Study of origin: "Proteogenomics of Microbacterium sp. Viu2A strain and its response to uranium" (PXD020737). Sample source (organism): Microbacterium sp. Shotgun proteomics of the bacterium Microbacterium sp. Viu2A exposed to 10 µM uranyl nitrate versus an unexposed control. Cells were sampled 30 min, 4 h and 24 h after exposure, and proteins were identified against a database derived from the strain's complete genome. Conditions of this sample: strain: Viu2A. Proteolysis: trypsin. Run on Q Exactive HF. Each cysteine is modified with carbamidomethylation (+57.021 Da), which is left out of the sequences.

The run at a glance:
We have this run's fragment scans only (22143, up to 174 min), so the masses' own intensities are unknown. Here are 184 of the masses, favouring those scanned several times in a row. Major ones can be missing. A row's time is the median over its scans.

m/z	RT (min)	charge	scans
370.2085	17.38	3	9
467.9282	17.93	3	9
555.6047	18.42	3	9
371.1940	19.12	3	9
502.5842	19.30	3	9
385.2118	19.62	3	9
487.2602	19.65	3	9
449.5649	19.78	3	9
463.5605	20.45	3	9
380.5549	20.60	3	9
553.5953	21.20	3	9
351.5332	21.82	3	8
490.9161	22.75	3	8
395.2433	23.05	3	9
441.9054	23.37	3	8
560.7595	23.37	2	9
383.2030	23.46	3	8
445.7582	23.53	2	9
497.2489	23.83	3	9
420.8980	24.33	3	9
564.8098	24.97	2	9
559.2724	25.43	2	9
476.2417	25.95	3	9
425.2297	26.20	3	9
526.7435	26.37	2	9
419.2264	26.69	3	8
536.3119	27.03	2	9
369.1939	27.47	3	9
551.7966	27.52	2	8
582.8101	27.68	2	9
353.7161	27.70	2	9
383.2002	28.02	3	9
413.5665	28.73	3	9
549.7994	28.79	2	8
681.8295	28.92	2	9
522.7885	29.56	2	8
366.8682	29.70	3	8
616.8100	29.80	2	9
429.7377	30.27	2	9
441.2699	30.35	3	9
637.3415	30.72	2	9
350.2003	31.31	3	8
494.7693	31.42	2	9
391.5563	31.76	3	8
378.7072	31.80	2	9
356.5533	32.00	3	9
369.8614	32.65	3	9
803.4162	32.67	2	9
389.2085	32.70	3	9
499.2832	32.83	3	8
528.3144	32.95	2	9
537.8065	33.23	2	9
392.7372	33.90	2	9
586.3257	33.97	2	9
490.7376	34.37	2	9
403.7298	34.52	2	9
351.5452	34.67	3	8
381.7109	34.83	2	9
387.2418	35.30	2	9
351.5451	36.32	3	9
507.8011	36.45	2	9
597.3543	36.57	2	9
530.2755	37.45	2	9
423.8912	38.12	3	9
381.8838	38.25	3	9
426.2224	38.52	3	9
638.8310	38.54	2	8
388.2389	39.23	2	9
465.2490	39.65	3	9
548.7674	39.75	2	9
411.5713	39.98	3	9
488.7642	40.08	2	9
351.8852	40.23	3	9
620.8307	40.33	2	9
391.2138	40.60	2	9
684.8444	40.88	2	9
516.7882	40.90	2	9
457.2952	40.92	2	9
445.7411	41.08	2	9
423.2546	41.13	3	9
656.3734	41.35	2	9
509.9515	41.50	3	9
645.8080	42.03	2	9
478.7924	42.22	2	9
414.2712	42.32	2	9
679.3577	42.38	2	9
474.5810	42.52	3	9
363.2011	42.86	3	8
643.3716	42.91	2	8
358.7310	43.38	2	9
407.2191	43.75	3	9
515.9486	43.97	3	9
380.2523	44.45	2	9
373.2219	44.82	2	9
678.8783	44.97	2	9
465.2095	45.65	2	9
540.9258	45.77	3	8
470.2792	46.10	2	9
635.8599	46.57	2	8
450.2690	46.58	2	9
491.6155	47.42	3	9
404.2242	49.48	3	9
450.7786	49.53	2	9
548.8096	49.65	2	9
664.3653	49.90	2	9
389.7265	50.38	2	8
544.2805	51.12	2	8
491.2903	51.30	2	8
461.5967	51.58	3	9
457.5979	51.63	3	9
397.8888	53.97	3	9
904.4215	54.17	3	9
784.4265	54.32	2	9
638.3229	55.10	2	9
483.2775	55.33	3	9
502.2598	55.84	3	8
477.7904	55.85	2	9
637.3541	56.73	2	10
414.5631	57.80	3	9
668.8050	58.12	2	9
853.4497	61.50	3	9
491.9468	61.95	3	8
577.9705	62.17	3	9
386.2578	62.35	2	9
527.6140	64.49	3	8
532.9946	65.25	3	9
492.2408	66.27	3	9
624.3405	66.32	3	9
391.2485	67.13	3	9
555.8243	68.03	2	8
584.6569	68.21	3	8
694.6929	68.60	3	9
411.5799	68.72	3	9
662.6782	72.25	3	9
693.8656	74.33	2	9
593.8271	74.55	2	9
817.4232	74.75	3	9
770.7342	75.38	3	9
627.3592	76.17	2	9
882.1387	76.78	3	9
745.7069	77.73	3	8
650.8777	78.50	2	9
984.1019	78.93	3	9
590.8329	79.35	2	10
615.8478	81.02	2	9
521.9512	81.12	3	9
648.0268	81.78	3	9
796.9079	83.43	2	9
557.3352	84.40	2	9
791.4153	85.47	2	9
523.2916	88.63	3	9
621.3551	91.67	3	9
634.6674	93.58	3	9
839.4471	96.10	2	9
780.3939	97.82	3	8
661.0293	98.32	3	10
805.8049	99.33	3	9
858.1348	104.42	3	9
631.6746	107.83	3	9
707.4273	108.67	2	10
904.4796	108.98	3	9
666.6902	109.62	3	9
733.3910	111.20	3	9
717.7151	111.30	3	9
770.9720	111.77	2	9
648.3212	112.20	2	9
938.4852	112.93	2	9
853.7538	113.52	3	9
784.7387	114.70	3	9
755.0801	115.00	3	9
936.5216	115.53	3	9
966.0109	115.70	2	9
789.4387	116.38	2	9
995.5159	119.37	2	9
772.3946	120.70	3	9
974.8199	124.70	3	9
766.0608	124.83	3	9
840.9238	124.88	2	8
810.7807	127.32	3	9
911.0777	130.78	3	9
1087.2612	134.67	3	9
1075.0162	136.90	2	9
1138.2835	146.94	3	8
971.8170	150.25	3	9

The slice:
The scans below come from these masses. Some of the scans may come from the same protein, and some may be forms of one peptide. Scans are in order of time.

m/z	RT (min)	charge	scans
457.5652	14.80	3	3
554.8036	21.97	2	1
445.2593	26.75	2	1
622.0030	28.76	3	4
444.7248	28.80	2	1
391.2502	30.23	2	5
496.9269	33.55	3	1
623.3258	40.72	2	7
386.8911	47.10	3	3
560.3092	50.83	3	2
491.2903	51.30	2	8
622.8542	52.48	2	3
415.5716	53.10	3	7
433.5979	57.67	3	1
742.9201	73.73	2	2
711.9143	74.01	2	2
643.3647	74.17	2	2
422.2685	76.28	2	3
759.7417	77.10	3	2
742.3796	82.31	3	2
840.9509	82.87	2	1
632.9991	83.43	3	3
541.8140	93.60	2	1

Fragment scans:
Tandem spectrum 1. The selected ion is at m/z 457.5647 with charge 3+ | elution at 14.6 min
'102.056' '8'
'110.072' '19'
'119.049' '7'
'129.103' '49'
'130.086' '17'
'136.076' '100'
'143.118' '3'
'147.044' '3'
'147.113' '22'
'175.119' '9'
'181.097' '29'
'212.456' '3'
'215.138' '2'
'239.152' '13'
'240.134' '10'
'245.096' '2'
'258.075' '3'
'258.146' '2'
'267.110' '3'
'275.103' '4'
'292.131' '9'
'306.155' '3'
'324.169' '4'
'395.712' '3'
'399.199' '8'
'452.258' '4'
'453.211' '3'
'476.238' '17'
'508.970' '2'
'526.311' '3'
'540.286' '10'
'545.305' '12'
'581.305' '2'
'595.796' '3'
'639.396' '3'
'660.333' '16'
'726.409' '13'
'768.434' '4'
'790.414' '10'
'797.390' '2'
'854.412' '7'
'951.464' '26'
Interpreted peaks:
- 102.06: imm(E)
- 110.07: imm(H)
- 136.08: imm(Y)
- 175.12: y1
- 275.10: b2-NH3
- 292.13: b2
- 399.20: y6++
- 476.24: y8++
- 540.29: y9++
- 545.31: y4
- 595.80: y10-NH3++
- 660.33: y5
- 797.39: y6
- 854.41: y7
- 951.46: y8
Plausible peptides:
- YQKPGHDEQLR	0.99
From: Multifunctional oxoglutarate decarboxylase/oxoglutarate dehydrogenase thiamine pyrophosphate-binding subunit/dihydrolipoyllysine-residue succinyltransferase subunit (F6W70_06085, A0AAD3ZZE2, Microbacterium maritypicum)

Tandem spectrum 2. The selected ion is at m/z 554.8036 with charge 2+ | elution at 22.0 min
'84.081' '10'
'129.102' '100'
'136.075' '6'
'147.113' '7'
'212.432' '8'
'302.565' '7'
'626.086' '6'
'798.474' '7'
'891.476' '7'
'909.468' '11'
Interpreted peaks:
- 84.08: imm(K-NH3)
- 129.10: y1-H2O
- 147.11: y1
Plausible peptides:
- KRHSGGNPQK	0.60
- another sequence or form	0.40
From: 1,4-dihydroxy-2-naphthoate octaprenyltransferase (menA, A0A4Y3QM91, Microbacterium testaceum), if the peptide is right

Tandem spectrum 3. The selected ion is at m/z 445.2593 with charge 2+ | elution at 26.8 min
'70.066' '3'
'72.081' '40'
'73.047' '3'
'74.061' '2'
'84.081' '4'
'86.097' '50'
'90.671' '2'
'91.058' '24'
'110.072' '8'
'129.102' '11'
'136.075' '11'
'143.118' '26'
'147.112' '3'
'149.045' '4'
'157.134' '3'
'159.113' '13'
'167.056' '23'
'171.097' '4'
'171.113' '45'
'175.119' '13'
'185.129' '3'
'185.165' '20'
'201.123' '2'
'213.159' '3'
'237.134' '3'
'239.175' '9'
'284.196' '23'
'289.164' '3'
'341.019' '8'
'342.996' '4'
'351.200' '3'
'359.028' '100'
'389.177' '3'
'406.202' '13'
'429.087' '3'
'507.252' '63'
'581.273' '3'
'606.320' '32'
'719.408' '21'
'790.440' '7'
Interpreted peaks:
- 72.08: imm(V)
- 74.06: imm(T)
- 86.10: imm(L/I)
- 143.12: a2
- 157.13: AL-CO internal
- 171.11: b2
- 175.12: y1
- 185.13: AL internal
- 185.17: LV-CO internal
- 201.12: VT internal
- 213.16: LV internal
- 284.20: b3
- 351.20: y7-H2O++
- 389.18: y4-NH3
- 406.20: y4
- 507.25: y5
- 606.32: y6
- 719.41: y7
- 790.44: y8
Plausible peptides:
- VALVTGSSR	0.99
From: SDR family NAD(P)-dependent oxidoreductase (F6W70_08195, A0AAD4A0A2, Microbacterium maritypicum)

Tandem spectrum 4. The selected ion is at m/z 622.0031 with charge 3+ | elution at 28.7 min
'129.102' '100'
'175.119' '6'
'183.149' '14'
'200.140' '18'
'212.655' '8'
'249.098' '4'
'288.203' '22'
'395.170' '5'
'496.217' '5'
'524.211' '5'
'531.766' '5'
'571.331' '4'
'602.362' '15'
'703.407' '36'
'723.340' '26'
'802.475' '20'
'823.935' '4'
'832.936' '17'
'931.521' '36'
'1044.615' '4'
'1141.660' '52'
Interpreted peaks:
- 175.12: y1
- 200.14: b2
- 288.20: y2
- 395.17: EQH internal
- 524.21: EEQH internal
- 531.77: b9++
- 571.33: y10++
- 602.36: y5
- 703.41: y6
- 723.34: b6
- 802.48: y7
- 823.94: y14-H2O++
- 832.94: y14++
- 931.52: y8
- 1044.62: y9
- 1141.66: y10
Plausible peptides:
- AKEEQHPIEVTGKELR	0.99
From: Ketol-acid reductoisomerase (ilvC, A0ACD4B1R5, Microbacterium maritypicum)

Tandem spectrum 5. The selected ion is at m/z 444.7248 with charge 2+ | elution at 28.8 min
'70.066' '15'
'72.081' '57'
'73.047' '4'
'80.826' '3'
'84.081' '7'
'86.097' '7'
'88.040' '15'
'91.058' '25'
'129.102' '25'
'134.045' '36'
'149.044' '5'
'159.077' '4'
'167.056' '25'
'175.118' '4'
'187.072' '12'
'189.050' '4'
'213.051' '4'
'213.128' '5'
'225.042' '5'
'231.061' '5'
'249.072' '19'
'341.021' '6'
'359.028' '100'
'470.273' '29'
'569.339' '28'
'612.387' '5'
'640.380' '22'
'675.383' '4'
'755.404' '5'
Interpreted peaks:
- 72.08: imm(V)
- 88.04: imm(D)
- 134.05: y1
- 159.08: AD-CO internal
- 187.07: AD internal
- 231.06: y2-H2O
- 249.07: y2
- 470.27: b4
- 569.34: b5
- 612.39: a6
- 640.38: b6
- 755.40: b7
Plausible peptides:
- VRVDVADD	0.99
From: RNA-binding protein (NMQ05_09680, A0ACD4B1L2, Microbacterium maritypicum)

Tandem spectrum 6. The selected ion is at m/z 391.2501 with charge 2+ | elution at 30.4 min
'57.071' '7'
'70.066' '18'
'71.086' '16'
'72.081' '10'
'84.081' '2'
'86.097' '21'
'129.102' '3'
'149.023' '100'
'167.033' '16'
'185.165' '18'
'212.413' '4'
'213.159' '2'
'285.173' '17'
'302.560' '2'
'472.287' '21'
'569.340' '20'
Interpreted peaks:
- 70.07: imm(P)
- 72.08: imm(V)
- 86.10: imm(L/I)
- 185.17: a2
- 213.16: b2
- 285.17: y5++
- 472.29: y4
- 569.34: y5
Plausible peptides:
- VIPPTVR	0.85
- another sequence or form	0.15
From: UPF0182 protein F6W70_05645 (F6W70_05645, A0AAD3ZZE3, Microbacterium maritypicum)

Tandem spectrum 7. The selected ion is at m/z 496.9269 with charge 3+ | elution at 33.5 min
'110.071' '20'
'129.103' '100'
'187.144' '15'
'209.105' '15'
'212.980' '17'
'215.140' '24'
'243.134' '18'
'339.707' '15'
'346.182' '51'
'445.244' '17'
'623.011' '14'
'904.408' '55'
Interpreted peaks:
- 215.14: a2
- 243.13: b2
- 346.18: y3
- 445.24: y4
- 904.41: y9
Plausible peptides:
- IETLKDGTDAVGNR	0.90
From: Protein RecA (recA, A0A4Y4BCG1, Microbacterium maritypicum)

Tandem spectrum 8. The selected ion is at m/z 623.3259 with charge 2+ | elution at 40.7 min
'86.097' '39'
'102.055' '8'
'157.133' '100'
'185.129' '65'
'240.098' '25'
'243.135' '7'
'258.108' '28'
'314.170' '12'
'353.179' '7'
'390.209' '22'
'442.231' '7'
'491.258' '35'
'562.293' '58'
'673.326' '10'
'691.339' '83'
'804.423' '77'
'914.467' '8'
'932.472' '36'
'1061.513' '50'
Interpreted peaks:
- 86.10: imm(L/I)
- 102.06: imm(E)
- 157.13: a2
- 185.13: b2
- 240.10: EQ-H2O internal
- 243.14: IE internal
- 258.11: EQ internal
- 314.17: b3
- 390.21: y4
- 442.23: b4
- 491.26: y5
- 562.29: y6
- 673.33: y7-H2O
- 691.34: y7
- 804.42: y8
- 914.47: y9-H2O
- 932.47: y9
- 1061.51: y10
Plausible peptides:
- AIEQLEATGTGR	0.99
From: Leucine--tRNA ligase (leuS, A0A4Y4B777, Microbacterium maritypicum)

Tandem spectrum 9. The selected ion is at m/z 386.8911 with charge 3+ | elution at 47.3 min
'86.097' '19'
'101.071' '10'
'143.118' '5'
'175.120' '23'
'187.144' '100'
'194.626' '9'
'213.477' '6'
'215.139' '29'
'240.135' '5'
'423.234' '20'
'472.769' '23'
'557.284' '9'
Interpreted peaks:
- 86.10: imm(L/I)
- 175.12: y1
- 187.14: a2
- 194.63: y3++
- 215.14: b2
- 423.23: y8++
- 472.77: y9++
- 557.28: y5-NH3
Plausible peptides:
- TLVSALADGRR	0.90
From: RNA-binding protein (NMQ05_09680, A0ACD4B1L2, Microbacterium maritypicum)

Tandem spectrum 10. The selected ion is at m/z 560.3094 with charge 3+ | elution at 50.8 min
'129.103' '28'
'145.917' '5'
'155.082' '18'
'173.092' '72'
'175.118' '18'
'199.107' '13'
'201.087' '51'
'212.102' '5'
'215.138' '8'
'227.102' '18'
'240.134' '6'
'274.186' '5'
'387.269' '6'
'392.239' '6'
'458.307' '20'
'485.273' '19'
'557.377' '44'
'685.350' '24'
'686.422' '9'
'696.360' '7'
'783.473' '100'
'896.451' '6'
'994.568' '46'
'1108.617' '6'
Interpreted peaks:
- 173.09: a2
- 175.12: y1
- 199.11: PE-CO internal
- 201.09: b2
- 212.10: NP internal
- 227.10: PE internal
- 274.19: y2
- 387.27: y3
- 392.24: y7++
- 458.31: y4
- 485.27: LEKN internal
- 557.38: y5
- 685.35: b6
- 686.42: y6
- 783.47: y7
- 896.45: b8
- 994.57: y9
- 1108.62: y10
Plausible peptides:
- AELEKNPNPEVALVR	0.99
From: Multifunctional oxoglutarate decarboxylase/oxoglutarate dehydrogenase thiamine pyrophosphate-binding subunit/dihydrolipoyllysine-residue succinyltransferase subunit (F6W70_06085, A0AAD3ZZE2, Microbacterium maritypicum)

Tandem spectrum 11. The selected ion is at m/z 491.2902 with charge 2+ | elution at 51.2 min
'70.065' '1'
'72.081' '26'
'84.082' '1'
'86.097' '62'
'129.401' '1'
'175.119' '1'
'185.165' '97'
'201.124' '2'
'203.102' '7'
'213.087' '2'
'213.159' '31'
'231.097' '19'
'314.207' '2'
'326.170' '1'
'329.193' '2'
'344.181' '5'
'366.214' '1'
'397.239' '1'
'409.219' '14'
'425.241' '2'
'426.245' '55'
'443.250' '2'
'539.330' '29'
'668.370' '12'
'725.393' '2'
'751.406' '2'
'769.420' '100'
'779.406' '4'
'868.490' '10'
Interpreted peaks:
- 70.07: imm(P)
- 72.08: imm(V)
- 86.10: imm(L/I)
- 175.12: y1
- 185.17: a2
- 201.12: VT internal
- 203.10: TE-CO internal
- 213.09: TE-H2O internal
- 213.16: b2
- 231.10: TE internal
- 314.21: b3
- 326.17: TEL-H2O internal
- 329.19: y3
- 344.18: TEL internal
- 409.22: y4-NH3
- 425.24: b4-H2O
- 426.25: y4
- 443.25: b4
- 539.33: y5
- 668.37: y6
- 751.41: y7-H2O
- 769.42: y7
- 868.49: y8
Plausible peptides:
- LVTELPGPR	0.99
From: 4-aminobutyrate aminotransferase (gabT, A0A4Y4B4Y3, Microbacterium maritypicum)

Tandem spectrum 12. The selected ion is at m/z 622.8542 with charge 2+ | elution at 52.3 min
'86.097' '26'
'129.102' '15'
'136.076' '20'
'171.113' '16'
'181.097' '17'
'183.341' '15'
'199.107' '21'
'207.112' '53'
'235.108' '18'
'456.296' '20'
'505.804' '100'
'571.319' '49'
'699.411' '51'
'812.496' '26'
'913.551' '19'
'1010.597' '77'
Interpreted peaks:
- 86.10: imm(L/I)
- 136.08: imm(Y)
- 171.11: PT-CO internal
- 181.10: PT-H2O internal
- 199.11: PT internal
- 207.11: a2
- 235.11: b2
- 456.30: y4
- 505.80: y9++
- 571.32: y5
- 699.41: y6
- 812.50: y7
- 913.55: y8
- 1010.60: y9
Plausible peptides:
- YAPTIKDLAPR	0.99
From: Succinate dehydrogenase flavoprotein subunit (sdhA, A0A4Y4B7Z2, Microbacterium maritypicum)

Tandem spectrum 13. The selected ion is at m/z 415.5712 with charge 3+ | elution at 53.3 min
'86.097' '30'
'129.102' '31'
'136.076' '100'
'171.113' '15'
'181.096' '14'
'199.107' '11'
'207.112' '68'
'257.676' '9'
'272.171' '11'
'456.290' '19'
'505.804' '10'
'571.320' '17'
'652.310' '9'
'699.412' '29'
Same neutral mass as scan 12, in a different charge state. The peaks in common include scan 12's y4, y5, y6 and y9++.
Interpreted peaks:
- 86.10: imm(L/I)
- 136.08: imm(Y)
- 171.11: PT-CO internal
- 181.10: PT-H2O internal
- 199.11: PT internal
- 207.11: a2
- 272.17: y2
- 456.29: y4
- 505.80: y9++
- 571.32: y5
- 699.41: y6
Plausible peptides:
- YAPTIKDLAPR	0.99
From: Succinate dehydrogenase flavoprotein subunit (sdhA, A0A4Y4B7Z2, Microbacterium maritypicum)

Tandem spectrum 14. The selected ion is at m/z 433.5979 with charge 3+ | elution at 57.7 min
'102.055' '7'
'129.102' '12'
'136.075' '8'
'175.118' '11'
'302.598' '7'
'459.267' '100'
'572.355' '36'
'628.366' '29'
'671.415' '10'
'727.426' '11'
Interpreted peaks:
- 102.06: imm(E)
- 175.12: y1
- 459.27: y4
- 572.36: y5
- 628.37: b6
- 671.42: y6
- 727.43: b7
Plausible peptides:
- VKVTAEVIGNLR	0.90
From: 50S ribosomal protein L21 (rplU, A0ACD4BAA8, Microbacterium maritypicum)

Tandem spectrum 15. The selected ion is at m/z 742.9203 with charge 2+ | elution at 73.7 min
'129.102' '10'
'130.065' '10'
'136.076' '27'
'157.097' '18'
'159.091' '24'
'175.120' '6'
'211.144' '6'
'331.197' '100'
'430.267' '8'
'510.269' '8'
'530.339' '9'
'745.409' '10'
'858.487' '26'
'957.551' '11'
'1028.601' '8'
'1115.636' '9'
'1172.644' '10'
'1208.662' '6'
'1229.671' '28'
Interpreted peaks:
- 129.10: a2
- 157.10: b2
- 331.20: y3
- 430.27: y4
- 510.27: b7-H2O
- 745.41: y7
- 858.49: y8
- 957.55: y9
- 1028.60: y10
- 1115.64: y11
- 1172.64: y12
- 1229.67: y13
Plausible peptides:
- VGVGGSAVLTDVVPSK	0.99
From: NAD(P)H-quinone dehydrogenase (F6W70_15255, A0AAD3ZYS6, Microbacterium maritypicum)

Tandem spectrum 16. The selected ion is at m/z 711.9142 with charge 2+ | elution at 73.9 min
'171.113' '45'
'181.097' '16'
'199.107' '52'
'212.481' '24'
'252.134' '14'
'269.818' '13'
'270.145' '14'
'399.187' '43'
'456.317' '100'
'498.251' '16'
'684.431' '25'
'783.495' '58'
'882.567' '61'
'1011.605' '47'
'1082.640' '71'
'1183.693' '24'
Interpreted peaks:
- 171.11: PT-CO internal
- 181.10: PT-H2O internal
- 199.11: PT internal
- 252.13: APT-H2O internal
- 270.15: APT internal
- 399.19: PTAE internal
- 456.32: y4
- 498.25: PTAEV internal
- 684.43: y6
- 783.50: y7
- 882.57: y8
- 1011.61: y9
- 1082.64: y10
- 1183.69: y11
Plausible peptides:
- AAPTAEVVVEPLVK	0.99
From: ATP-binding cassette domain-containing protein (PWF71_05685, A0AAJ5VDD9, Microbacterium maritypicum)

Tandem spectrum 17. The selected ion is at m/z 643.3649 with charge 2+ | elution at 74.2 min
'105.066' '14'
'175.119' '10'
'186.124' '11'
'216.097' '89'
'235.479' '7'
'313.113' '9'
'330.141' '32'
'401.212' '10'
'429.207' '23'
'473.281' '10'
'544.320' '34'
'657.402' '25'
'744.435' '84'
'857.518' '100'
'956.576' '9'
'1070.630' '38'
Interpreted peaks:
- 175.12: y1
- 216.10: b2
- 313.11: b3-NH3
- 330.14: b3
- 401.21: a4
- 429.21: b4
- 473.28: y4
- 544.32: y5
- 657.40: y6
- 744.44: y7
- 857.52: y8
- 1070.63: y10
Plausible peptides:
- SQNVLSLAAQVR	0.99
From: DEAD/DEAH box helicase (F6W70_06750, A0A4Y4B7R8, Microbacterium maritypicum)

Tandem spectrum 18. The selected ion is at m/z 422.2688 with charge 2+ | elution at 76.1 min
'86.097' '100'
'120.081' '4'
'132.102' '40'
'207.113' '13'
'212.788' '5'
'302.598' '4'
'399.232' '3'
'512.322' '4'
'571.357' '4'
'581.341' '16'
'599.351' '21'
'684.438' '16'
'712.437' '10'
Interpreted peaks:
- 86.10: imm(L/I)
- 132.10: y1
- 399.23: b3
- 512.32: b4
- 571.36: a5
- 581.34: b5-H2O
- 599.35: b5
- 684.44: a6
- 712.44: b6
Plausible peptides:
- LRELSLI	0.90
- LRELSLL	0.05
From: Glutaredoxin family protein (NMQ05_02665, A0ACD4B7T9, Microbacterium maritypicum)

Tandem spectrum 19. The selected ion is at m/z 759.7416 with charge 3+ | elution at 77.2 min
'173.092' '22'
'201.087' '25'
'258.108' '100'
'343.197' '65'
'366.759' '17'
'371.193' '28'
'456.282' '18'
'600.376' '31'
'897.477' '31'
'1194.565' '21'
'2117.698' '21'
Interpreted peaks:
- 173.09: a2
- 201.09: b2
- 258.11: b3
- 343.20: a4
- 371.19: b4
- 600.38: y6
- 897.48: y17++
Plausible peptides:
- AEGLLPEQDGSRVPLDAPVSVK	0.60
- another sequence or form	0.40
From: Carbamoyl phosphate synthase large chain (carB, A0AAJ5VEA5, Microbacterium maritypicum), if the peptide is right

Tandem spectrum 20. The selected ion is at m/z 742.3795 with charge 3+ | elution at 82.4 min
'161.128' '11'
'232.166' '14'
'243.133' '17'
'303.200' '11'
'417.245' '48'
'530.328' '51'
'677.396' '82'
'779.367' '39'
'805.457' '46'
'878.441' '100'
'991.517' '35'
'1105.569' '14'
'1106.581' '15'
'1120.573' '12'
Interpreted peaks: -
Plausible peptides: unknown

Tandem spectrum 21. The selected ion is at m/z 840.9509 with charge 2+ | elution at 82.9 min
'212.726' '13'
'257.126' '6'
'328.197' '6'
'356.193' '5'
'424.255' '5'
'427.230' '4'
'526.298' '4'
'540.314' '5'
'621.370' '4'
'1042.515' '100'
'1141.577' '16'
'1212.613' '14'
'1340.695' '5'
Interpreted peaks:
- 257.13: GGAA internal
- 540.31: b7
- 621.37: b8-H2O
- 1042.52: y10
- 1141.58: y11
- 1212.61: y12
- 1340.70: y14
Plausible peptides:
- LGIGGAAVPAAADELAER	0.60
- another sequence or form	0.40
From: Protein RecA (recA, A0A4Y4BCG1, Microbacterium maritypicum), if the peptide is right

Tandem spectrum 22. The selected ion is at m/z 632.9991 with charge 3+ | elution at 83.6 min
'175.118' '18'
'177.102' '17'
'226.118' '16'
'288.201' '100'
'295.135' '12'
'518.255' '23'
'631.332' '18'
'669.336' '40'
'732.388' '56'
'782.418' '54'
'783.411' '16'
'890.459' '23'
Interpreted peaks:
- 175.12: y1
- 177.10: a2
- 226.12: PQ internal
- 288.20: y2
- 518.26: y4
- 631.33: y5
- 669.34: b6
- 732.39: y6
- 782.42: b7
- 890.46: y8
Plausible peptides:
- GFEVHVLPQSATIDDIR	0.99
From: Carbamoyl phosphate synthase small chain (carA, A0AAD3X6U0, Microbacterium maritypicum)

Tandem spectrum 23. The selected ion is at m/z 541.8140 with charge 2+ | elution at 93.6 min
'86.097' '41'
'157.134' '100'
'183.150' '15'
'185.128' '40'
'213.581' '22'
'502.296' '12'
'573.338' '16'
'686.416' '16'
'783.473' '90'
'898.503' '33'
Interpreted peaks:
- 86.10: imm(L/I)
- 157.13: a2
- 185.13: b2
- 502.30: y4
- 573.34: y5
- 686.42: y6
- 783.47: y7
- 898.50: y8
Plausible peptides:
- AIDPLADLVR	0.99
From: SIS domain-containing protein (MLI01_00550, A0A4Y4B3V6, Microbacterium maritypicum)

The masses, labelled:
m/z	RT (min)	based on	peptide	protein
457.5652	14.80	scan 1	YQKPGHDEQLR	Multifunctional oxoglutarate decarboxylase/oxoglutarate dehydrogenase thiamine pyrophosphate-binding subunit/dihydrolipoyllysine-residue succinyltransferase subunit (A0AAD3ZZE2)
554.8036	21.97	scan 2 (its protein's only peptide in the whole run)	KRHSGGNPQK (uncertain)	menA, if the peptide is right (rests on one peptide)
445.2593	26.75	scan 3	VALVTGSSR	SDR family NAD(P)-dependent oxidoreductase (A0AAD4A0A2)
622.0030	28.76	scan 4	AKEEQHPIEVTGKELR	ilvC
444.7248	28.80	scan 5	VRVDVADD	RNA-binding protein (A0ACD4B1L2)
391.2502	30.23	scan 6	VIPPTVR	UPF0182 protein F6W70_05645 (A0AAD3ZZE3)
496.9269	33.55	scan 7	IETLKDGTDAVGNR	recA
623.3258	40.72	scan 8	AIEQLEATGTGR	leuS
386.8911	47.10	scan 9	TLVSALADGRR	RNA-binding protein (A0ACD4B1L2)
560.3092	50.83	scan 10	AELEKNPNPEVALVR	Multifunctional oxoglutarate decarboxylase/oxoglutarate dehydrogenase thiamine pyrophosphate-binding subunit/dihydrolipoyllysine-residue succinyltransferase subunit (A0AAD3ZZE2)
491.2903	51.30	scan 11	LVTELPGPR	gabT
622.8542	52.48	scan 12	YAPTIKDLAPR	sdhA
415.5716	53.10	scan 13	YAPTIKDLAPR	sdhA
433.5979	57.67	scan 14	VKVTAEVIGNLR	rplU
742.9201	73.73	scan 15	VGVGGSAVLTDVVPSK	NAD(P)H-quinone dehydrogenase (A0AAD3ZYS6)
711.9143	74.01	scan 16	AAPTAEVVVEPLVK	ATP-binding cassette domain-containing protein (A0AAJ5VDD9)
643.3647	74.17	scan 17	SQNVLSLAAQVR	DEAD/DEAH box helicase (A0A4Y4B7R8)
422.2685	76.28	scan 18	LRELSLI	Glutaredoxin family protein (A0ACD4B7T9)
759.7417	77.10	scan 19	AEGLLPEQDGSRVPLDAPVSVK (uncertain)	carB, if the peptide is right
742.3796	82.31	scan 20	unassigned	-
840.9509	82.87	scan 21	LGIGGAAVPAAADELAER (uncertain)	recA, if the peptide is right
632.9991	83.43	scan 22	GFEVHVLPQSATIDDIR	carA
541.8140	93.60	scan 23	AIDPLADLVR	SIS domain-containing protein (A0A4Y4B3V6)

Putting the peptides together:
- Scans 1 and 10: 2 peptides of Multifunctional oxoglutarate decarboxylase/oxoglutarate dehydrogenase thiamine pyrophosphate-binding subunit/dihydrolipoyllysine-residue succinyltransferase subunit (F6W70_06085, A0AAD3ZZE2, Microbacterium maritypicum). These scans cover residues 489-499 and 1127-1141 of its 1228 residues.
- Scans 5 and 9: 2 peptides of RNA-binding protein (NMQ05_09680, A0ACD4B1L2, Microbacterium maritypicum). These scans cover residues 58-76 of its 76 residues.